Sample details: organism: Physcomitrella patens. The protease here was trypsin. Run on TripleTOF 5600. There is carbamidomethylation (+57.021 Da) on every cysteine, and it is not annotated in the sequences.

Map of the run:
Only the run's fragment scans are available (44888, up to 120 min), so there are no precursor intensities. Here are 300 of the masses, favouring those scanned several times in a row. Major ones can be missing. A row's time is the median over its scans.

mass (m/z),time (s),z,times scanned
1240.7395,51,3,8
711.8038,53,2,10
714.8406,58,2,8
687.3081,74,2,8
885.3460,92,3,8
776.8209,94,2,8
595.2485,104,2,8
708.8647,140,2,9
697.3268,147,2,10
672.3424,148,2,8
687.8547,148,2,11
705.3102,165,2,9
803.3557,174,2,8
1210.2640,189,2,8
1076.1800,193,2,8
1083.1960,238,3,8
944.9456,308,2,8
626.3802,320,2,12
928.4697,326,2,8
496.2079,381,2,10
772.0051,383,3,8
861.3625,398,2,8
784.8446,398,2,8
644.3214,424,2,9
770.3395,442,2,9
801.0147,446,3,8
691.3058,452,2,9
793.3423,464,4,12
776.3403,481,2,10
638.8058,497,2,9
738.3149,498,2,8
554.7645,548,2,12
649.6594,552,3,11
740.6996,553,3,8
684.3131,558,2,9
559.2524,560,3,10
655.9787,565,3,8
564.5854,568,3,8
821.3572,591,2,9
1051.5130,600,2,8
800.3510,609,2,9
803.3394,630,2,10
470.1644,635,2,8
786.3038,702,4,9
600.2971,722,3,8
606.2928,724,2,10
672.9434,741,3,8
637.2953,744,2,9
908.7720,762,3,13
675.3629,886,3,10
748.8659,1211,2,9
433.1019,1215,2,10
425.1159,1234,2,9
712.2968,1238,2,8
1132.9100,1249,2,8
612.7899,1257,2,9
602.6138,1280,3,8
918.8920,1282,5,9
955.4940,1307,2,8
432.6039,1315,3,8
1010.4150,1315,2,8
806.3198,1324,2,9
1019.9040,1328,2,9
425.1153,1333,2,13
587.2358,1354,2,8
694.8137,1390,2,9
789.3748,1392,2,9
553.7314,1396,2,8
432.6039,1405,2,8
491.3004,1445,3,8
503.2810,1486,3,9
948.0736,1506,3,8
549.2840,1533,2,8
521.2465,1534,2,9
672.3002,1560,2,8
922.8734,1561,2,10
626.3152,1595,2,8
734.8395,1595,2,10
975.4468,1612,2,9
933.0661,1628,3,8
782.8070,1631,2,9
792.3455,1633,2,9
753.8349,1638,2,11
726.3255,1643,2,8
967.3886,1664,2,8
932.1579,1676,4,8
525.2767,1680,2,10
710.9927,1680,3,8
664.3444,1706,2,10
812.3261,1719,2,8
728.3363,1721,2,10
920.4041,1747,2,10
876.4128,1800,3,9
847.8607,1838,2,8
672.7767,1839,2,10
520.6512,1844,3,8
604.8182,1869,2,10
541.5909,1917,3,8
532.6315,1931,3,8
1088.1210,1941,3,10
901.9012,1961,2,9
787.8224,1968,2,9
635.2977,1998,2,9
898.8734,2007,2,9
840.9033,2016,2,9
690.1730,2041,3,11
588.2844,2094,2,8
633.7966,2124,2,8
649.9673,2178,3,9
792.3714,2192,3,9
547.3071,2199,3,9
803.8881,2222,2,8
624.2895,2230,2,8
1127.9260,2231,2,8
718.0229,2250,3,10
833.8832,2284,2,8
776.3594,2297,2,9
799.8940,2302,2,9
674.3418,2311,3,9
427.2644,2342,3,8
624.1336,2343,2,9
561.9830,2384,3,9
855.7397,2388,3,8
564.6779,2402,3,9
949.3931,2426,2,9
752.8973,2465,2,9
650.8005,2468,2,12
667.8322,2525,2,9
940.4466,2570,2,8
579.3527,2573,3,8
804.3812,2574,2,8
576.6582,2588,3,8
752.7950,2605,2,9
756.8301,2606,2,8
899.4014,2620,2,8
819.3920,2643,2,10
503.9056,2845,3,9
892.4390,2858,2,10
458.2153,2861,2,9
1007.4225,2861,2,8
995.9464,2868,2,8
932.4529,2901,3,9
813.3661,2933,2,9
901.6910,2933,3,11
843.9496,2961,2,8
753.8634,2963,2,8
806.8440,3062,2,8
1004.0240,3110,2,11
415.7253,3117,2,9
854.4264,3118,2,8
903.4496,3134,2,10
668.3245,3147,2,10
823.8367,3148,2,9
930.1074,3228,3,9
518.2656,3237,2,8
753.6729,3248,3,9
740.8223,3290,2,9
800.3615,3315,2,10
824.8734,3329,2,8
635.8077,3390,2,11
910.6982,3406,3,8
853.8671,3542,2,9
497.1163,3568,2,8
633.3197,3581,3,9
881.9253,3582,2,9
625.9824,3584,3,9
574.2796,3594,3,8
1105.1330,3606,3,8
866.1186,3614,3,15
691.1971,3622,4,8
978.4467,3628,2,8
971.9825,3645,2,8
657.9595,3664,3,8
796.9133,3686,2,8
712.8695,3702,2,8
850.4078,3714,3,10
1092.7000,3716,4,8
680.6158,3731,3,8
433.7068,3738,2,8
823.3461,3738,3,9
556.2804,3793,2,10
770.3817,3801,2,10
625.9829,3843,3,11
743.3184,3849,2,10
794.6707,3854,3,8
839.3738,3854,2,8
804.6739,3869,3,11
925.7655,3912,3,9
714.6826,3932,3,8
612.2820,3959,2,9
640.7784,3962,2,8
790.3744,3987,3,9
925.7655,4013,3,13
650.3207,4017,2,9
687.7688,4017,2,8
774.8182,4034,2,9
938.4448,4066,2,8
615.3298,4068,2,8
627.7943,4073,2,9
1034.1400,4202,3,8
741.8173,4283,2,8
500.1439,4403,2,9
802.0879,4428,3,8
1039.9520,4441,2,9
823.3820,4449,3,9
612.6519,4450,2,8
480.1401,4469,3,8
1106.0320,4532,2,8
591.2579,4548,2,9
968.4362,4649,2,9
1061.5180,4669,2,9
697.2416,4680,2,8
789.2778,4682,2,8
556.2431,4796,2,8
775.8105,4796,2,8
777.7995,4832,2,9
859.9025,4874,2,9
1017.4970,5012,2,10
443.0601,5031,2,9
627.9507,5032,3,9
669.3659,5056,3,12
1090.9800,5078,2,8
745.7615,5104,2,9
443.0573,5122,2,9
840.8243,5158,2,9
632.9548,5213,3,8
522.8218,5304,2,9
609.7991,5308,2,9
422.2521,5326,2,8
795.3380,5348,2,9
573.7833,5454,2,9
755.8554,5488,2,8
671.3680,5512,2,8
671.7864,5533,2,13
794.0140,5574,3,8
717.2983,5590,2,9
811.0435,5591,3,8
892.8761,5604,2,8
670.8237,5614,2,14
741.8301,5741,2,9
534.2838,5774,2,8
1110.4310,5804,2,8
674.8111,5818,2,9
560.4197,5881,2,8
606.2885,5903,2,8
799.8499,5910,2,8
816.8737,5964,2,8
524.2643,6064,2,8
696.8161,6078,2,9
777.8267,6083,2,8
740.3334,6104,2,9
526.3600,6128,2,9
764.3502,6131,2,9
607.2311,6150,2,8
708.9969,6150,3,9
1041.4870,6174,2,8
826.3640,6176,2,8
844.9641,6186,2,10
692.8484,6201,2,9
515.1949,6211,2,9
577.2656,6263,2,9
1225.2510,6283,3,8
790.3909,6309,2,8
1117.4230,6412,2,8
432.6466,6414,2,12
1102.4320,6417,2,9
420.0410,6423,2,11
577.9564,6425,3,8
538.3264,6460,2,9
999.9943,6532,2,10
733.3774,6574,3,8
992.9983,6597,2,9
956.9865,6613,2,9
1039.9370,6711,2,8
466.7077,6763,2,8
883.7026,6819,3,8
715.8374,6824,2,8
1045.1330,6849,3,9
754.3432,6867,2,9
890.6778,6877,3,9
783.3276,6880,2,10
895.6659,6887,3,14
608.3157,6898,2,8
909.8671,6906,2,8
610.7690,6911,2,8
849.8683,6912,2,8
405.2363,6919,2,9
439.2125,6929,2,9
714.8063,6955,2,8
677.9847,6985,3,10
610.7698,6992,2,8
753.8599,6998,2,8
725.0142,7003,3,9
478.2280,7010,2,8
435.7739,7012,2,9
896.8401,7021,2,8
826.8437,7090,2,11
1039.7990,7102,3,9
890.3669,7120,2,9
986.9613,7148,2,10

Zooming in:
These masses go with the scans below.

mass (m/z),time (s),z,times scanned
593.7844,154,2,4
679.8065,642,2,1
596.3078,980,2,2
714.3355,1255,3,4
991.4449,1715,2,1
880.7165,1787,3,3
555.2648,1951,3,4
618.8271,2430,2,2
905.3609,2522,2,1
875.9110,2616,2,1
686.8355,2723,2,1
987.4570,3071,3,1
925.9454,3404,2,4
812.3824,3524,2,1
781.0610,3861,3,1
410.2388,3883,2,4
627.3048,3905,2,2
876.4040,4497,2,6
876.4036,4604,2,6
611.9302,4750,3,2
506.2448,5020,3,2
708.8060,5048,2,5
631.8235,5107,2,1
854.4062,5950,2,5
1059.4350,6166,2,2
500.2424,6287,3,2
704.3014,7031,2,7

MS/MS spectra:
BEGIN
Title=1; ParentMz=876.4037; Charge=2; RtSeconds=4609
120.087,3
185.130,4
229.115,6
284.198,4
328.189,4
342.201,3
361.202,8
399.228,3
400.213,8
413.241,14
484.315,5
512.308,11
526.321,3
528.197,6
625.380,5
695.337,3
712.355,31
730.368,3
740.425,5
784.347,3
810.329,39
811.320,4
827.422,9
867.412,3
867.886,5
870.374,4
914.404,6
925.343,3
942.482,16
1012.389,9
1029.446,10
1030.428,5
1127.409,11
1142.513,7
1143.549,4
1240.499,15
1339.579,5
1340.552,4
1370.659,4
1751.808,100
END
Suggested sequence: LAVEVLDSDPGQS(+79.97)WR
Certainty: 99%
Lower-ranked matches: none
Assignments:
- p, 1751.808
- y6, 810.329
- y6-H3PO4, 712.355
- b9, 942.482
- y10, 1240.499
- b4, 413.241
- y9, 1127.409
- b5, 512.308
- y9-H3PO4, 1029.446
- y8, 1012.389
- p-H3PO4²⁺, 827.422
- y2, 361.202
- y10-H3PO4, 1142.513
- y3, 528.197
- y8-H3PO4, 914.404
- b7, 740.425
- p-NH3²⁺, 867.886
- y11, 1339.579
- a5, 484.315
- int VEV, 328.189
- b2, 185.130
- b3, 284.198
- y12-H3PO4, 1370.659
- y13²⁺, 784.347
- int EVL, 342.201
- int AVEV, 399.228
- p-H2O²⁺, 867.412
- y7, 925.343

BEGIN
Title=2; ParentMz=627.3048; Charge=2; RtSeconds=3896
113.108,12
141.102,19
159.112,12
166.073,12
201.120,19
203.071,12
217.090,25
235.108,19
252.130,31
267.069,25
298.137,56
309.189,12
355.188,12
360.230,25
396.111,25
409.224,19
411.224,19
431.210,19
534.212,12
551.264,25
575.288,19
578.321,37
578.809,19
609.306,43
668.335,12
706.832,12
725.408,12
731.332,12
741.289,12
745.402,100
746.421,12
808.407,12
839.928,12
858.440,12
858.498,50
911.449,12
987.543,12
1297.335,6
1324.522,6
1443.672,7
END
Suggested sequence: S(+79.97)VELPSVSDLK
Certainty: 90%
Lower-ranked matches: none
Assignments:
- y7, 745.402
- b3-H3PO4, 298.137
- y8, 858.498
- p-H3PO4²⁺, 578.321
- b2, 267.069
- b3, 396.111
- b4-H3PO4, 411.224
- y9, 987.543

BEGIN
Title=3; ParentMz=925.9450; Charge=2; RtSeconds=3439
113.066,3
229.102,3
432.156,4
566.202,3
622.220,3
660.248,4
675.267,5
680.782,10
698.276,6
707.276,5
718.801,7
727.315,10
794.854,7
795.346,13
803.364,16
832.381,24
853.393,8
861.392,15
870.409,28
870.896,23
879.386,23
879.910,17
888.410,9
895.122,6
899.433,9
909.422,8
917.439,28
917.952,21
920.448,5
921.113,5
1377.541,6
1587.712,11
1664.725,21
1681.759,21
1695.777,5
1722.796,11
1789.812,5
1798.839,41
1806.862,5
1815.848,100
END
Suggested sequence: no reliable match

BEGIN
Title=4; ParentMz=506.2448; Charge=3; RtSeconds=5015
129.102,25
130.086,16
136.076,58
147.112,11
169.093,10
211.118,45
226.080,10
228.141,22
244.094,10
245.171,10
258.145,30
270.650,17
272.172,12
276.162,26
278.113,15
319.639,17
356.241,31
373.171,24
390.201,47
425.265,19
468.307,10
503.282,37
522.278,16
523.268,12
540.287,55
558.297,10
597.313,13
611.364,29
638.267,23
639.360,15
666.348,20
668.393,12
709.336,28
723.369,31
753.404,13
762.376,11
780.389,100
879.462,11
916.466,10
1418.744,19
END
Suggested sequence: ARKS(+79.97)DVGGYLNEK
Certainty: 99%
Lower-ranked matches: none
Assignments:
- y7, 780.389
- imm. Y, 136.076
- b5-H3PO4, 540.287
- y3, 390.201
- b2-NH3, 211.118
- y4, 503.282
- y6, 723.369
- b3, 356.241
- y2-H2O, 258.145
- y1-H2O, 129.102
- y3-NH3, 373.171
- b5, 638.267
- b2, 228.141
- y5, 666.348
- b4-H3PO4, 425.265
- b5-H3PO4²⁺, 270.650
- b5²⁺, 319.639
- y1-NH3, 130.086
- b6-H3PO4, 639.360
- int GGY, 278.113
- b8-H3PO4, 753.404
- y1, 147.112
- y8, 879.462
- y7-H2O, 762.376
- int NE, 244.094
- int NE-H2O, 226.080
- b9-H3PO4, 916.466

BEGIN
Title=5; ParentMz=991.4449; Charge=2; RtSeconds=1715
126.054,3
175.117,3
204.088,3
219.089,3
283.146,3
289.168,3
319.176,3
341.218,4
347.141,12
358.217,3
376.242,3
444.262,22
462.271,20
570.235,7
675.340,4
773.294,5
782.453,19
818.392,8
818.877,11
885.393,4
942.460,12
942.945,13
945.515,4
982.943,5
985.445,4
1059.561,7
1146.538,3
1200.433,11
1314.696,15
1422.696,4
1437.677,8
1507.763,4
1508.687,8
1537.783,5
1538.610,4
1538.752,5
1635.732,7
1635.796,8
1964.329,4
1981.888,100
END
Suggested sequence: M(+15.99)AQPGS(+79.97)PASGGYPQLPTAR
Certainty: 90%
Lower-ranked matches: none
Assignments:
- p, 1981.888
- y4, 444.262
- y7, 782.453
- y13, 1314.696
- b3, 347.141
- p-H3PO4²⁺, 942.460
- b12, 1200.433
- y16²⁺, 818.392
- y10, 1059.561
- b6-H3PO4, 570.235
- y16, 1635.732
- p-NH3²⁺, 982.943
- y16-H3PO4, 1537.783
- y8, 945.515
- b15, 1538.610
- y1, 175.117

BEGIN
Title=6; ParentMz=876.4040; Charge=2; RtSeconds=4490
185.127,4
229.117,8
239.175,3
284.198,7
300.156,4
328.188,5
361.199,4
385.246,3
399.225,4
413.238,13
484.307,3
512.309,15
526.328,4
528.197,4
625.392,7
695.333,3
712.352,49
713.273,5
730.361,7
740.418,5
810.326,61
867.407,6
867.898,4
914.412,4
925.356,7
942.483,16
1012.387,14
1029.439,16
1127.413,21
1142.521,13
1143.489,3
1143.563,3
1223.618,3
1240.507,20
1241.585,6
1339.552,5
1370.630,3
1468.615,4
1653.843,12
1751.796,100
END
Same precursor as scan 1, but 2 min earlier. The peaks in common include that scan's y2, y3, y6, y7, y8, y9, y10 and y11.
Suggested sequence: LAVEVLDSDPGQS(+79.97)WR
Certainty: 99%
Lower-ranked matches: none
Assignments:
- p, 1751.796
- y6, 810.326
- y6-H3PO4, 712.352
- y9, 1127.413
- y10, 1240.507
- b9, 942.483
- y9-H3PO4, 1029.439
- b5, 512.309
- y8, 1012.387
- y10-H3PO4, 1142.521
- b4, 413.238
- int VE, 229.117
- b3, 284.198
- y7, 925.356
- b6, 625.392
- p-H2O²⁺, 867.407
- y11-H3PO4, 1241.585
- b7, 740.418
- y11, 1339.552
- int VEV, 328.188
- y5, 713.273
- p-NH3²⁺, 867.898
- y2, 361.199
- y3, 528.197
- y8-H3PO4, 914.412
- int AVEV, 399.225
- y12, 1468.615
- b2, 185.127
- int AVE, 300.156
- y12-H3PO4, 1370.630
- a4, 385.246

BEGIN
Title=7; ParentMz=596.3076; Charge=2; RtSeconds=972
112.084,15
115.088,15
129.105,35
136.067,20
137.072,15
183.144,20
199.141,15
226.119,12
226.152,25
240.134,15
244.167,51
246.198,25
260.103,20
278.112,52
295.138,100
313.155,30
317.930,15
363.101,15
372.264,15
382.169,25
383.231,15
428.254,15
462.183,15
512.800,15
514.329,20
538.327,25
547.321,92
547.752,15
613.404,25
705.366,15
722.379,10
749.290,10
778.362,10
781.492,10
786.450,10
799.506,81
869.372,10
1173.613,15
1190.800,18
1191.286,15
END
Suggested sequence: S(+79.97)PQSVVAAKPK
Certainty: 95%
Lower-ranked matches: none
Assignments:
- b3-H3PO4, 295.138
- p-H3PO4²⁺, 547.321
- y8, 799.506
- y2, 244.167
- b4-H3PO4, 382.169
- y6, 613.404
- y5, 514.329
- y3, 372.264
- int PQ, 226.119
- b8-H3PO4, 722.379
- y8-H2O, 781.492

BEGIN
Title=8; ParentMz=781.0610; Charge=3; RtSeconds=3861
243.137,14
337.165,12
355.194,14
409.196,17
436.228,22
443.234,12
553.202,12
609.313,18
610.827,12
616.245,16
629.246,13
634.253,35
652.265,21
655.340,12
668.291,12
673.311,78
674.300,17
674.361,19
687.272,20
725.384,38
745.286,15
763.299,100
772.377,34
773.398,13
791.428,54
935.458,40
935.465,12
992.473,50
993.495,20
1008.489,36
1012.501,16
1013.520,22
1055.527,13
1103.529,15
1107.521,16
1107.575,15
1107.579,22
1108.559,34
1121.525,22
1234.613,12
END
Suggested sequence: PALVSEGAPEGVIEGPAVVSS(+79.97)PAK
Certainty: 70%
Lower-ranked matches: PALVSEGAPEGVIEGPAVVS(+79.97)SPAK [15%]
Assignments (first sequence):
- y10, 992.473
- y9, 935.458
- b8, 725.384
- b11, 1008.489
- y11, 1121.525
- b12, 1107.575
- y11-H2O, 1103.529
- y6, 668.291
- y12, 1234.613

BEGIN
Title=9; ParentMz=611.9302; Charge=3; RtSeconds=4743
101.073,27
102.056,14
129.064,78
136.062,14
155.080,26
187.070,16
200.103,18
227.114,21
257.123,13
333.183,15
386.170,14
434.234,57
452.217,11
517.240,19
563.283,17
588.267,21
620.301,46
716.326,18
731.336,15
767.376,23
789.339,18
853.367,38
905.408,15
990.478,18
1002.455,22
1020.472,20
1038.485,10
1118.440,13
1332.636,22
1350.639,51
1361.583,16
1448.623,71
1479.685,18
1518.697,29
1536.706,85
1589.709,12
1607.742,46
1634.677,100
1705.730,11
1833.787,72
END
Suggested sequence: GAAGESSRPSS(+79.97)FGETTGR
Certainty: 40%
Lower-ranked matches: GAAGESS(+79.97)RPSSFGETTGR [30%]; GAAGESSRPS(+79.97)SFGETTGR [25%]; GAAGES(+79.97)SRPSSFGETTGR [5%]
Assignments (first sequence):
- y15, 1634.677
- y15-H3PO4, 1536.706
- b2, 129.064
- p, 1833.787
- y13, 1448.623
- y4, 434.234
- y13-H3PO4, 1350.639
- y6, 620.301
- y16-H3PO4, 1607.742
- y16²⁺, 853.367
- a2, 101.073
- y7, 767.376
- y10-H3PO4, 1020.472
- b3, 200.103
- b8, 716.326
- y14-H3PO4, 1479.685
- y14²⁺, 789.339
- y5, 563.283
- int GE, 187.070
- y12, 1361.583
- y3, 333.183
- imm. E, 102.056
- b5, 386.170
- y10, 1118.440
- b4, 257.123
- y16, 1705.730

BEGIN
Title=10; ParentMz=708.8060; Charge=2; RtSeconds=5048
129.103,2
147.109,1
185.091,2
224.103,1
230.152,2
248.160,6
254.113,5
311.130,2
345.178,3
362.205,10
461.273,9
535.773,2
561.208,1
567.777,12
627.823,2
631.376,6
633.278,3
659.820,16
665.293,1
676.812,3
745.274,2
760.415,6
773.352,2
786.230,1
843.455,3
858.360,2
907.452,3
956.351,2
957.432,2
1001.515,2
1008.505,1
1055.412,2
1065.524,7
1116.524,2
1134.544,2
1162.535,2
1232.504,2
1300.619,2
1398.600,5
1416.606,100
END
Suggested sequence: SPS(+79.97)GTM(+15.99)EGIVNTK
Certainty: 99%
Lower-ranked matches: none
Assignments:
- p, 1416.606
- p-H3PO4²⁺, 659.820
- y11-H3PO4²⁺, 567.777
- y3, 362.205
- y4, 461.273
- y10, 1065.524
- y6, 631.376
- y7, 760.415
- y2, 248.160
- b3-H3PO4, 254.113
- y8, 907.452
- p-CH4SO²⁺, 676.812
- y8-CH4SO, 843.455
- y3-NH3, 345.178
- b10-H3PO4, 957.432
- y2-H2O, 230.152
- b2, 185.091
- b4-H3PO4, 311.130
- b9-H3PO4, 858.360
- b10, 1055.412
- b9, 956.351
- y1-H2O, 129.103
- b8-H3PO4, 745.274
- y11-H3PO4, 1134.544
- y11, 1232.504
- b7, 786.230
- y12²⁺, 665.293
- y9, 1008.505

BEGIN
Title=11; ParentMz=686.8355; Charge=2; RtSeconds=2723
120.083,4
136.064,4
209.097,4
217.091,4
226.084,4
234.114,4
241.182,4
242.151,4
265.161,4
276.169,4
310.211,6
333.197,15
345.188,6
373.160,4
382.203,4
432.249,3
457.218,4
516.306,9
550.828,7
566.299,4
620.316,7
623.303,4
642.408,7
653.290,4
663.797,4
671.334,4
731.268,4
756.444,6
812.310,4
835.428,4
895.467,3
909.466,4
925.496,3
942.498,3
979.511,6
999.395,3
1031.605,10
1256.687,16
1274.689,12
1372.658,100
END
Suggested sequence: S(+79.97)SSFKNPIVWK
Certainty: 50%
Lower-ranked matches: SSS(+79.97)FKNPIVWK [35%]; SS(+79.97)SFKNPIVWK [5%]
Assignments (first sequence):
- y2, 333.197
- y8, 1031.605
- y8²⁺, 516.306
- y5, 642.408
- y6, 756.444
- imm. F, 120.083
- b6, 731.268
- b9-H3PO4, 942.498

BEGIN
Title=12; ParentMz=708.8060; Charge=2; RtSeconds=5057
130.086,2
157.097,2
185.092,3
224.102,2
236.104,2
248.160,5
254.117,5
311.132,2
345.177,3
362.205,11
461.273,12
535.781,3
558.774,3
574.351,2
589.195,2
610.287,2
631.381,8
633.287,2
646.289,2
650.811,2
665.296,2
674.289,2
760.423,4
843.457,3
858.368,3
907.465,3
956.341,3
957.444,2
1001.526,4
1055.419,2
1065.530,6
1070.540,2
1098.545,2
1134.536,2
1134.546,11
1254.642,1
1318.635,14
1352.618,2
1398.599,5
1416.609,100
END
The same precursor as scan 10 and at about the same time. Recurring here: scan 10's y2, y3, y4, y6, y7, y8, y10 and y12²⁺.
Suggested sequence: SPS(+79.97)GTM(+15.99)EGIVNTK
Certainty: 95%
Lower-ranked matches: none
Assignments:
- p, 1416.609
- y4, 461.273
- y11-H3PO4, 1134.546
- y3, 362.205
- y6, 631.381
- y10, 1065.530
- b3-H3PO4, 254.117
- y2, 248.160
- y7, 760.423
- y10-CH4SO, 1001.526
- y3-NH3, 345.177
- y8, 907.465
- b9-H3PO4, 858.368
- y8-CH4SO, 843.457
- b2, 185.092
- b9, 956.341
- b4-H3PO4, 311.132
- b10, 1055.419
- b10-H3PO4, 957.444
- y5, 574.351
- a2, 157.097
- y12²⁺, 665.296
- y1-NH3, 130.086

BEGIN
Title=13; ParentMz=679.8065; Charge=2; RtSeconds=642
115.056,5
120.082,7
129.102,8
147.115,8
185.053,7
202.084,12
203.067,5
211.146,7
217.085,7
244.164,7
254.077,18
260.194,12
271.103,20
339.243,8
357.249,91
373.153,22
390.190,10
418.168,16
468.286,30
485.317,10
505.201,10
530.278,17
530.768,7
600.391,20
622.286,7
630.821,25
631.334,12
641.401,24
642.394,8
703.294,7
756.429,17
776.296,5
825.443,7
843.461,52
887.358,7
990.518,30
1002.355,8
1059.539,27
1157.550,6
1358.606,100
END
Suggested sequence: SNS(+79.97)FSDGVQPLK
Certainty: 90%
Lower-ranked matches: none
Assignments:
- p, 1358.606
- y3, 357.249
- y8, 843.461
- y4-NH3, 468.286
- y9, 990.518
- y10-H3PO4, 1059.539
- p-H3PO4²⁺, 630.821
- y6, 641.401
- b3-H3PO4, 271.103
- y7, 756.429
- y10-H3PO4²⁺, 530.278
- b4-H3PO4, 418.168
- b2, 202.084
- y2, 260.194
- b5-H3PO4, 505.201
- y4, 485.317
- y3-H2O, 339.243
- y1-H2O, 129.102
- y1, 147.115
- b9, 1002.355
- imm. F, 120.082
- b2-NH3, 185.053
- int PL, 211.146
- y8-H2O, 825.443
- int SD, 203.067

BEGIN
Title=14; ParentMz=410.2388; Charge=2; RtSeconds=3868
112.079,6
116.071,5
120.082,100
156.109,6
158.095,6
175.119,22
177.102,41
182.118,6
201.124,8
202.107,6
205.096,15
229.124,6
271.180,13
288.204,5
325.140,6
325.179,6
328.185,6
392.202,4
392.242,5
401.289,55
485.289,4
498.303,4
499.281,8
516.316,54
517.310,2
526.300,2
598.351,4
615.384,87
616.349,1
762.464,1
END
Suggested sequence: GFVDLLR
Certainty: 99%
Lower-ranked matches: none
Assignments:
- imm. F, 120.082
- y5, 615.384
- y3, 401.289
- y4, 516.316
- a2, 177.102
- y1, 175.119
- b2, 205.096
- y2-NH3, 271.180
- y1-NH3, 158.095
- int VDL, 328.185
- y2, 288.204
- y4-H2O, 498.303
- y5-NH3, 598.351

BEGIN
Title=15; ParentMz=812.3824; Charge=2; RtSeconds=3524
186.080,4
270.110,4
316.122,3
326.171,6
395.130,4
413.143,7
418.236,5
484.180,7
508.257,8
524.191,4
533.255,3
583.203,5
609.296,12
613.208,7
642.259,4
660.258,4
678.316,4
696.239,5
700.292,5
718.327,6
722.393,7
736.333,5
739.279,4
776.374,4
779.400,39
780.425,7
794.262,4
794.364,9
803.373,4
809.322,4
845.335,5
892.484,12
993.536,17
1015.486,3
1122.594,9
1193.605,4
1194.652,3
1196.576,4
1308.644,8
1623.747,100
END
Suggested sequence: EGEDAETLGLTGFER
Certainty: 99%
Lower-ranked matches: none
Assignments:
- p, 1623.747
- y7, 779.400
- y9, 993.536
- y8, 892.484
- y5, 609.296
- y10, 1122.594
- y12, 1308.644
- y4, 508.257
- b6-H2O, 613.208
- y6, 722.393
- p-H2O²⁺, 803.373
- y11, 1193.605

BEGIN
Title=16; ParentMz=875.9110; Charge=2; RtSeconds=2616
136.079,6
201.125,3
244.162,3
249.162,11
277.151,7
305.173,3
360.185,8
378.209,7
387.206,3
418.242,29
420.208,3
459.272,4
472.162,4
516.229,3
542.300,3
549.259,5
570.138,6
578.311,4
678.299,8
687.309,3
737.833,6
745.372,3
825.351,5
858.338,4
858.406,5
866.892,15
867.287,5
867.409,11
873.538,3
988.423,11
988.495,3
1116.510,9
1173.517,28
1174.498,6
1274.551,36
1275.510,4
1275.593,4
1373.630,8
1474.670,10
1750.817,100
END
Suggested sequence: LYTVTGQYFEEDSAK
Certainty: 99%
Lower-ranked matches: none
Assignments:
- p, 1750.817
- y11, 1274.551
- y10, 1173.517
- p-H2O²⁺, 866.892
- a2, 249.162
- p-NH3²⁺, 867.409
- y8, 988.423
- y13, 1474.670
- y6, 678.299
- y12, 1373.630
- b3, 378.209
- b2, 277.151
- y13²⁺, 737.833
- imm. Y, 136.079
- y5, 549.259
- y7, 825.351
- b5, 578.311
- y12²⁺, 687.309
- y2-NH3, 201.125
- y4, 420.208

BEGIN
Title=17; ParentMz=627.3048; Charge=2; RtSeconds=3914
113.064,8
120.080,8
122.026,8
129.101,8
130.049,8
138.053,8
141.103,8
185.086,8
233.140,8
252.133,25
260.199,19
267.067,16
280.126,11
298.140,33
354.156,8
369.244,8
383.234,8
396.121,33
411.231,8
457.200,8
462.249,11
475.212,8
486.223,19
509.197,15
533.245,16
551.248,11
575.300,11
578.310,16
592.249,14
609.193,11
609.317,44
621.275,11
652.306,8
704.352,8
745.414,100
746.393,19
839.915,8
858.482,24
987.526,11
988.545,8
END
The same precursor as scan 2 and at about the same time. Shared peaks include that scan's b2, b3, y7, y8 and y9.
Suggested sequence: S(+79.97)VELPSVSDLK
Certainty: 99%
Lower-ranked matches: none
Assignments:
- y7, 745.414
- b3-H3PO4, 298.140
- b3, 396.121
- y8, 858.482
- y2, 260.199
- p-H3PO4²⁺, 578.310
- b2, 267.067
- b4, 509.197
- y9, 987.526
- y4, 462.249
- y1-H2O, 129.101
- b4-H3PO4, 411.231

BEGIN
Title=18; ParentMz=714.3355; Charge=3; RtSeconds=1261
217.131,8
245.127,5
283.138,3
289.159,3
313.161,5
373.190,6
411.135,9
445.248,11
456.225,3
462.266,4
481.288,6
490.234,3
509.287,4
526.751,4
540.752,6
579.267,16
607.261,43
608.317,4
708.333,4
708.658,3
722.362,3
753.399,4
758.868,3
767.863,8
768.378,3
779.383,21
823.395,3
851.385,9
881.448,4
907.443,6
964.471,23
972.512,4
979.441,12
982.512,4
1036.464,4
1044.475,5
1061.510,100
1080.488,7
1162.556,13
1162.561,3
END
Suggested sequence: SRS(+79.97)PVPFQTPGQGNYGVNR
Certainty: 90%
Lower-ranked matches: S(+79.97)RSPVPFQTPGQGNYGVNR [10%]
Assignments (first sequence):
- y10, 1061.510
- b5, 607.261
- y9, 964.471
- y7, 779.383
- a5, 579.267
- b8, 979.441
- y4, 445.248
- b3, 411.135
- b7, 851.385
- y14²⁺, 767.863
- b9, 1080.488
- b9²⁺, 540.752
- int PFQ, 373.190
- y8, 907.443
- int PF, 245.127
- b3-H3PO4, 313.161
- y10-NH3, 1044.475
- b5-H3PO4, 509.287
- p-H2O³⁺, 708.333
- b9-H3PO4, 982.512
- b7-H3PO4, 753.399
- b8-H3PO4, 881.448
- y5, 608.317
- y6, 722.362
- int PGQ, 283.138
- y11, 1162.561
- y2, 289.159
- y14-H2O²⁺, 758.868
- p-NH3³⁺, 708.658

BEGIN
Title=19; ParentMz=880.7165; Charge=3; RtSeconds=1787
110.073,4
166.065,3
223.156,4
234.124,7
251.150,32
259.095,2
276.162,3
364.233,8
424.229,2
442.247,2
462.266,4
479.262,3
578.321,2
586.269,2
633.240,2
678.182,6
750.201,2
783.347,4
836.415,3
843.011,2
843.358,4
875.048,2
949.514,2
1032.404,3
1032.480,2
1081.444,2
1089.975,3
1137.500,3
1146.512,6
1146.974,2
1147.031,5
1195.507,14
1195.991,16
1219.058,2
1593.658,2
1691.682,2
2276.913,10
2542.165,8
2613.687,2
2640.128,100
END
Suggested sequence: LHIDVEEISSTGEDRS(+79.97)NTGDEEK
Certainty: 25%
Lower-ranked matches: LHIDVEEISSTGEDRSNT(+79.97)GDEEK [20%]; LHIDVEEISS(+79.97)TGEDRSNTGDEEK [15%]; LHIDVEEIS(+79.97)STGEDRSNTGDEEK [15%]; something else [25%]
Assignments (first sequence):
- p, 2640.128
- b2, 251.150
- y21²⁺, 1195.507
- y20, 2276.913
- b3, 364.233
- y21-H3PO4²⁺, 1146.512
- a2, 223.156
- imm. H, 110.073
- y20-H3PO4²⁺, 1089.975
- b7, 836.415
- b4, 479.262
- y19²⁺, 1081.444
- p-NH3³⁺, 875.048
- b8, 949.514
- y15-H3PO4, 1593.658
- b5, 578.321

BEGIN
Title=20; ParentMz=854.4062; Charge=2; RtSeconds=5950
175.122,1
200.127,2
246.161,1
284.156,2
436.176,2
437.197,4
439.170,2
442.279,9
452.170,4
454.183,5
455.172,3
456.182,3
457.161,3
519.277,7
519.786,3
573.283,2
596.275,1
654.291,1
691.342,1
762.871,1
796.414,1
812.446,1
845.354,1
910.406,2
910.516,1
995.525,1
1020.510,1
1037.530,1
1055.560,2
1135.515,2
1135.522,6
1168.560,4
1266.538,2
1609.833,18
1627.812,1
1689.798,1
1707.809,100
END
Suggested sequence: STLVGDPEGSRS(+79.97)PVAR
Certainty: 70%
Lower-ranked matches: STLVGDPEGS(+79.97)RSPVAR [20%]
Assignments (first sequence):
- p, 1707.809
- y4, 442.279
- y10-H3PO4²⁺, 519.277
- y10, 1135.522
- b12-H3PO4, 1168.560
- b6, 573.283
- b3-H2O, 284.156
- b12, 1266.538
- y1, 175.122
- y12²⁺, 654.291
- y2, 246.161
- y10-H3PO4, 1037.530

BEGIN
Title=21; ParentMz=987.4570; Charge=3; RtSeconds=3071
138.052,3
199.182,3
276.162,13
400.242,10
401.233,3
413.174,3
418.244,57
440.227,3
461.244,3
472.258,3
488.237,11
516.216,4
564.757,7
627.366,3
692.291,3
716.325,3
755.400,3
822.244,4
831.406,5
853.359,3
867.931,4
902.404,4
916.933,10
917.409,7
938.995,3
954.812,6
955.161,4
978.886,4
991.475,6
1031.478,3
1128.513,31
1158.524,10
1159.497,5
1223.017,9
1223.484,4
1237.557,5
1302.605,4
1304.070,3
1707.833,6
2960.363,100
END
Suggested sequence: LLEGTIQGS(+79.97)PGREEGEVPEADIDPDTR
Certainty: 60%
Lower-ranked matches: something else [40%]
Assignments:
- y10, 1128.513
- y2, 276.162
- y4, 488.237
- b17²⁺, 916.933
- y10²⁺, 564.757
- y18²⁺, 991.475
- p-H3PO4³⁺, 954.812
- b17-H3PO4²⁺, 867.931
- y8, 902.404
- a2, 199.182
- b6, 627.366
- y9, 1031.478

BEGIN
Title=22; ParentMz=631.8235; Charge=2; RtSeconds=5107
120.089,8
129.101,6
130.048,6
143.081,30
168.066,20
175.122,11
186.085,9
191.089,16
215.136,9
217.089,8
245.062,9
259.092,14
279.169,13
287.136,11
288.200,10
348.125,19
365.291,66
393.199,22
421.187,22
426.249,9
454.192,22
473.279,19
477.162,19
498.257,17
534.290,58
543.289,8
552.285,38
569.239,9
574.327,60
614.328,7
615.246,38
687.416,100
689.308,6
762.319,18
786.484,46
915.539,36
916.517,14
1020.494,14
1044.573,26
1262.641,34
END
Suggested sequence: SMEEVLTNALR
Certainty: 99%
Lower-ranked matches: none
Assignments:
- y6, 687.416
- y5, 574.327
- y7, 786.484
- y8, 915.539
- p, 1262.641
- y9, 1044.573
- b4, 477.162
- y4, 473.279
- b3, 348.125
- y1, 175.122
- int TNA, 287.136
- y2, 288.200
- b6, 689.308

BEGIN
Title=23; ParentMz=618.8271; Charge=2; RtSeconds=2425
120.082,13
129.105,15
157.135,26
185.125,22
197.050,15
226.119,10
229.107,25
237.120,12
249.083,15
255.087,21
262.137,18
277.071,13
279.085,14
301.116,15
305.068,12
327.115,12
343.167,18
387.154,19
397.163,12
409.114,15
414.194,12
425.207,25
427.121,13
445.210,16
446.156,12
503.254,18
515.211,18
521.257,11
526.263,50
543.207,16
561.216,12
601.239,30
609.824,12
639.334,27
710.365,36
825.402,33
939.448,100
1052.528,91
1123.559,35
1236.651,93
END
Suggested sequence: LALNDALTYDK
Certainty: 99%
Lower-ranked matches: none
Assignments:
- y8, 939.448
- p, 1236.651
- y9, 1052.528
- y6, 710.365
- y10, 1123.559
- y7, 825.402
- y5, 639.334
- a2, 157.135
- y3, 425.207
- b2, 185.125
- y2, 262.137
- int NDA, 301.116
- p-H2O²⁺, 609.824

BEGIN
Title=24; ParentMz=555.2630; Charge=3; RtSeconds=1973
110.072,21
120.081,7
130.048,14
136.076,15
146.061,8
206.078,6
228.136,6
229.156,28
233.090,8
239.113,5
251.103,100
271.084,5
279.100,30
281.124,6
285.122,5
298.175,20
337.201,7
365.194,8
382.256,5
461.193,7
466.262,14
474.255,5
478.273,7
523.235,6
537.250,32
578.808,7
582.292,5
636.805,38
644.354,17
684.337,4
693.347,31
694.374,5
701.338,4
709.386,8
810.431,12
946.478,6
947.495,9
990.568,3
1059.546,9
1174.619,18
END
Suggested sequence: DYIGGIHTDKPAS(+79.97)PL
Certainty: 98%
Lower-ranked matches: none
Assignments:
- a2, 251.103
- y12²⁺, 636.805
- y13²⁺, 693.347
- b2, 279.100
- y2, 229.156
- imm. H, 110.072
- y3-H3PO4, 298.175
- y12-H3PO4, 1174.619
- y13-H3PO4²⁺, 644.354
- imm. Y, 136.076
- y8-H3PO4, 810.431
- y9-H3PO4, 947.495
- int GGIH, 365.194
- y7-H3PO4, 709.386
- int IGG, 228.136
- int HT, 239.113
- y9-H3PO4²⁺, 474.255
- y13-H2O²⁺, 684.337

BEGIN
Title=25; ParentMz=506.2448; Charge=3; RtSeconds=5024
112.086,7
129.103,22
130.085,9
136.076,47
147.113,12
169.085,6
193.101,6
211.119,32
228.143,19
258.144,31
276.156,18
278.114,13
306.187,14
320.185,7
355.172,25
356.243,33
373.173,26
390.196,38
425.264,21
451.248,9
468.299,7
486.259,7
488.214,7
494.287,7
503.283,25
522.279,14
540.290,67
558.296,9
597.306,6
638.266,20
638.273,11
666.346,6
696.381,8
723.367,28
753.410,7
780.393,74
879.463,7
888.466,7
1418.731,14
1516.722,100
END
Same precursor as scan 4 and at about the same time. Recurring here: scan 4's b5, y1, y3, y4, y5, y6, y7 and y8.
Suggested sequence: ARKS(+79.97)DVGGYLNEK
Certainty: 99%
Lower-ranked matches: none
Assignments:
- p, 1516.722
- y7, 780.393
- b5-H3PO4, 540.290
- imm. Y, 136.076
- y3, 390.196
- b3, 356.243
- b2-NH3, 211.119
- y2-H2O, 258.144
- y6, 723.367
- y3-NH3, 373.173
- y4, 503.283
- y1-H2O, 129.103
- b4-H3PO4, 425.264
- b5, 638.266
- b2, 228.143
- y2, 276.156
- int GGY, 278.114
- y1, 147.113
- y1-NH3, 130.085
- b7-H3PO4, 696.381
- b8-H3PO4, 753.410
- y8, 879.463
- imm. R-NH3, 112.086
- b6-H3PO4²⁺, 320.185
- y4-NH3, 486.259
- y5, 666.346

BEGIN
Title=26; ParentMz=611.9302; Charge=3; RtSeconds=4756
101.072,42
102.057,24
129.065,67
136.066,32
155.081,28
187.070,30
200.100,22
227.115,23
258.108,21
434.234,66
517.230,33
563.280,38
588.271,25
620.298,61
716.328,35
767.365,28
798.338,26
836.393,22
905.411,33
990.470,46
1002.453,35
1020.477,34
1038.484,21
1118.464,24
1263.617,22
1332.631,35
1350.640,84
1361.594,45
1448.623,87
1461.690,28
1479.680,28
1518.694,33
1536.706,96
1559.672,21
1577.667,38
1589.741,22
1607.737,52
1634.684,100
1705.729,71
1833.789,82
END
Suggested sequence: GAAGESSRPSS(+79.97)FGETTGR
Certainty: 75%
Lower-ranked matches: GAAGESSRPS(+79.97)SFGETTGR [15%]; GAAGESS(+79.97)RPSSFGETTGR [10%]
Assignments (first sequence):
- y15, 1634.684
- y15-H3PO4, 1536.706
- y13, 1448.623
- y13-H3PO4, 1350.640
- p, 1833.789
- y16, 1705.729
- b2, 129.065
- y4, 434.234
- y6, 620.298
- y16-H3PO4, 1607.737
- y12, 1361.594
- a2, 101.072
- y14, 1577.667
- y5, 563.280
- b8, 716.328
- y10-H3PO4, 1020.477
- int GE, 187.070
- y14-H3PO4, 1479.680
- y7, 767.365
- y10, 1118.464
- y12-H3PO4, 1263.617
- b3, 200.100
- y8-H3PO4, 836.393
- y14-H2O, 1559.672
- int AGE, 258.108

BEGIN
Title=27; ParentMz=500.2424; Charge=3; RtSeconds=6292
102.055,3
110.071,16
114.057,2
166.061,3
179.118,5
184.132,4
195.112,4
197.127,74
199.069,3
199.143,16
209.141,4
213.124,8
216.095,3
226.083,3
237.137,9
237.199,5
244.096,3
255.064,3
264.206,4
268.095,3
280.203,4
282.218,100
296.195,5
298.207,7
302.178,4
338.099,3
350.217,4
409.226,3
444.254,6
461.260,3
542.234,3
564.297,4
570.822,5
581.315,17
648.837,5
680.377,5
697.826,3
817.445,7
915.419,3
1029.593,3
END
Suggested sequence: NEQLVHVHSLS(+79.97)R
Certainty: 55%
Lower-ranked matches: NEQLVHVHS(+79.97)LSR [45%]
Assignments (first sequence):
- y5-H3PO4, 581.315
- imm. H, 110.071
- y7-H3PO4, 817.445
- y4-H3PO4, 444.254
- y6-H3PO4, 680.377
- y3-H3PO4²⁺, 179.118
- int LVH, 350.217
- y9²⁺, 564.297
- y7-H3PO4²⁺, 409.226
- a2, 216.095
- b2, 244.096
- imm. E, 102.055
- y7, 915.419
- y9-H3PO4, 1029.593
- b2-H2O, 226.083
- y4, 542.234

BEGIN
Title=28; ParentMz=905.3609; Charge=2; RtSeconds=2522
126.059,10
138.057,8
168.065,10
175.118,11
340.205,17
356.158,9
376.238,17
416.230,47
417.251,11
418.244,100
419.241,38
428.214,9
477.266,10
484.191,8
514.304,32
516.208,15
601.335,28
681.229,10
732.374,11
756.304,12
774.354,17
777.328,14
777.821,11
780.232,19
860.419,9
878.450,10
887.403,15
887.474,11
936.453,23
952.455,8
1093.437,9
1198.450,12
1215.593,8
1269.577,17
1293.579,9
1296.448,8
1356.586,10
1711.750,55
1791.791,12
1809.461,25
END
Suggested sequence: S(+79.97)ASQSGM(+15.99)EGFMSPELR
Certainty: 65%
Lower-ranked matches: SAS(+79.97)QSGM(+15.99)EGFMSPELR [25%]; SASQS(+79.97)GM(+15.99)EGFMSPELR [5%]
Assignments (first sequence):
- y4, 514.304
- y5, 601.335
- y8, 936.453
- y11, 1269.577
- y14-H2O²⁺, 777.328
- b12-H3PO4, 1198.450
- y1, 175.118
- y3, 417.251
- y6, 732.374
- y14-NH3²⁺, 777.821
- y12, 1356.586
- b7-CH4SO, 681.229
- b4-H3PO4, 356.158
- b12, 1296.448

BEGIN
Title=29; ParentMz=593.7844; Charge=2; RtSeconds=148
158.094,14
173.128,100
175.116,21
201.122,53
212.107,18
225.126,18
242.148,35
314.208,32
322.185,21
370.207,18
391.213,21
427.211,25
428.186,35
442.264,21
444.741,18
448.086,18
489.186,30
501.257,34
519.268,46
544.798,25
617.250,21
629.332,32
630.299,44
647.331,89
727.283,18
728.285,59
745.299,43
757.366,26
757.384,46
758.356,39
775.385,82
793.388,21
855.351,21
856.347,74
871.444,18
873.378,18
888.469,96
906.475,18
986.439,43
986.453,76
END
Suggested sequence: SIIQQQS(+79.97)FR
Certainty: 99%
Lower-ranked matches: none
Assignments:
- a2, 173.128
- y7-H3PO4, 888.469
- y5-H3PO4, 647.331
- y6-H3PO4, 775.385
- y6-NH3, 856.347
- y5-NH3, 728.285
- b2, 201.122
- y4-H3PO4, 519.268
- y7, 986.439
- y5, 745.299
- y6-H2O²⁺, 428.186
- int IQ, 242.148
- b3, 314.208
- y3, 489.186
- p-H3PO4²⁺, 544.798
- y2, 322.185
- y4, 617.250
- y1, 175.116
- y3-H3PO4, 391.213
- b4, 442.264
- y6-H2O, 855.351
- y5-H2O, 727.283
- int IQQ, 370.207
- y7-H3PO4²⁺, 444.741
- y6, 873.378
- y1-NH3, 158.094

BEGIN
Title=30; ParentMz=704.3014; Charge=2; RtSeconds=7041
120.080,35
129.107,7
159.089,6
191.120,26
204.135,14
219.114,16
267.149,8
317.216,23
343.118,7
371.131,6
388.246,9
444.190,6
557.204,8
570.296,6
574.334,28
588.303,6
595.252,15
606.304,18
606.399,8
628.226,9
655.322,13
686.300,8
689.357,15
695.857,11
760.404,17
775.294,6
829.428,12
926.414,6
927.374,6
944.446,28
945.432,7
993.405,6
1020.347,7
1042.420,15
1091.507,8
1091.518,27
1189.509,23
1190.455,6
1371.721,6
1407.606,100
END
Suggested sequence: AFFDS(+79.97)ADWALGK
Certainty: 99%
Lower-ranked matches: none
Assignments:
- p, 1407.606
- imm. F, 120.080
- y5, 574.334
- y9-H3PO4, 944.446
- y10-H3PO4, 1091.518
- a2, 191.120
- y3, 317.216
- y10, 1189.509
- y7, 760.404
- b2, 219.114
- y10²⁺, 595.252
- y9, 1042.420
- y6, 689.357
- y2, 204.135
- p-H3PO4²⁺, 655.322
- y8-H3PO4, 829.428
- b8, 1020.347
- imm. W, 159.089
- int ADWA, 444.190
- b9-H3PO4, 993.405

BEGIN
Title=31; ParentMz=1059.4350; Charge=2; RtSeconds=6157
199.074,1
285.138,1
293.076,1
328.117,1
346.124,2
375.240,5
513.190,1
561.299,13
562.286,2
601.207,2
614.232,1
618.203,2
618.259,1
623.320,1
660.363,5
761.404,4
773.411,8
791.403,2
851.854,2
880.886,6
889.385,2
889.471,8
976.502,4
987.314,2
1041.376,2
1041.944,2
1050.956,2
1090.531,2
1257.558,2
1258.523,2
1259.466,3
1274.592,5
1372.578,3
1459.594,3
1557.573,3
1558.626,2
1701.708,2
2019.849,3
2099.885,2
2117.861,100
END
Suggested sequence: DTEANSQDS(+79.97)GGSGATVGESLR
Certainty: 98%
Lower-ranked matches: none
Assignments:
- p, 2117.861
- y5, 561.299
- y9, 889.471
- y6, 660.363
- y3, 375.240
- y14-H3PO4, 1274.592
- y7, 761.404
- y10, 976.502
- b16-H3PO4, 1459.594
- y14, 1372.578
- b16, 1557.573
- b14-H3PO4, 1259.466
- y12, 1090.531
- b3, 346.124
- b6-NH3, 601.207
- y13, 1257.558
- y17, 1701.708
- b2-H2O, 199.074
- b3-H2O, 328.117
- b5-H2O, 513.190

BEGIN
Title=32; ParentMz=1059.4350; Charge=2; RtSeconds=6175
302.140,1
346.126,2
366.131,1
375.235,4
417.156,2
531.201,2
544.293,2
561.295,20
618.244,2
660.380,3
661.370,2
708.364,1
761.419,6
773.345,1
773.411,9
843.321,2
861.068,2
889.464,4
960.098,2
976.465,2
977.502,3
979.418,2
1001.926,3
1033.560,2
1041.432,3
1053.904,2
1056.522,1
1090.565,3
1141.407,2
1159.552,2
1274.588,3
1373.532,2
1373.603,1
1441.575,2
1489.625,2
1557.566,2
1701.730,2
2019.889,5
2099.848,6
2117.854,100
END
Same precursor as scan 31 and at about the same time. The peaks in common include that scan's b3, b16, y3, y5, y7, y9 and y17.
Suggested sequence: DTEANSQDS(+79.97)GGSGATVGESLR
Certainty: 80%
Lower-ranked matches: DTEANSQDSGGS(+79.97)GATVGESLR [15%]; DTEANS(+79.97)QDSGGSGATVGESLR [5%]
Assignments (first sequence):
- y5, 561.295
- y7, 761.419
- y3, 375.235
- y9, 889.464
- y6, 660.380
- y12, 1090.565
- y20²⁺, 1001.926
- y14-H3PO4, 1274.588
- b4, 417.156
- b6, 618.244
- b8-H2O, 843.321
- b16, 1557.566
- b3, 346.126
- b5, 531.201
- y17, 1701.730
- y13-H3PO4, 1159.552

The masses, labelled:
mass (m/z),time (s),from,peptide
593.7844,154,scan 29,SIIQQQS(+79.97)FR
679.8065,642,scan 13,SNS(+79.97)FSDGVQPLK
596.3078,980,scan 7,S(+79.97)PQSVVAAKPK
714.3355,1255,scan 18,SRS(+79.97)PVPFQTPGQGNYGVNR (site uncertain)
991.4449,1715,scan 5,M(+15.99)AQPGS(+79.97)PASGGYPQLPTAR
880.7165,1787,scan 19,LHIDVEEISSTGEDRS(+79.97)NTGDEEK (only a guess)
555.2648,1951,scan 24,DYIGGIHTDKPAS(+79.97)PL
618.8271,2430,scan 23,LALNDALTYDK
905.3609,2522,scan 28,S(+79.97)ASQSGM(+15.99)EGFMSPELR (site uncertain)
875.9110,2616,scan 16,LYTVTGQYFEEDSAK
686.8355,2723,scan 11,S(+79.97)SSFKNPIVWK (site uncertain)
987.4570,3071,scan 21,LLEGTIQGS(+79.97)PGREEGEVPEADIDPDTR (uncertain)
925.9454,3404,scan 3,unknown
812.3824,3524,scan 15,EGEDAETLGLTGFER
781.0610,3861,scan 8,PALVSEGAPEGVIEGPAVVSS(+79.97)PAK (site uncertain)
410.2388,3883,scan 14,GFVDLLR
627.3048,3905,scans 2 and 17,S(+79.97)VELPSVSDLK
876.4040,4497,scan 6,LAVEVLDSDPGQS(+79.97)WR
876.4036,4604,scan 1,LAVEVLDSDPGQS(+79.97)WR
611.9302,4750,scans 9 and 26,GAAGESSRPSS(+79.97)FGETTGR (site uncertain)
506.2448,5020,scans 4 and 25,ARKS(+79.97)DVGGYLNEK
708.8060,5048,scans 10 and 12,SPS(+79.97)GTM(+15.99)EGIVNTK
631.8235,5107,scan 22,SMEEVLTNALR
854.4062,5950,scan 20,STLVGDPEGSRS(+79.97)PVAR (site uncertain)
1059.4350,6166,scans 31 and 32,DTEANSQDS(+79.97)GGSGATVGESLR
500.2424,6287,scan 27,NEQLVHVHSLS(+79.97)R (site uncertain)
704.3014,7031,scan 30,AFFDS(+79.97)ADWALGK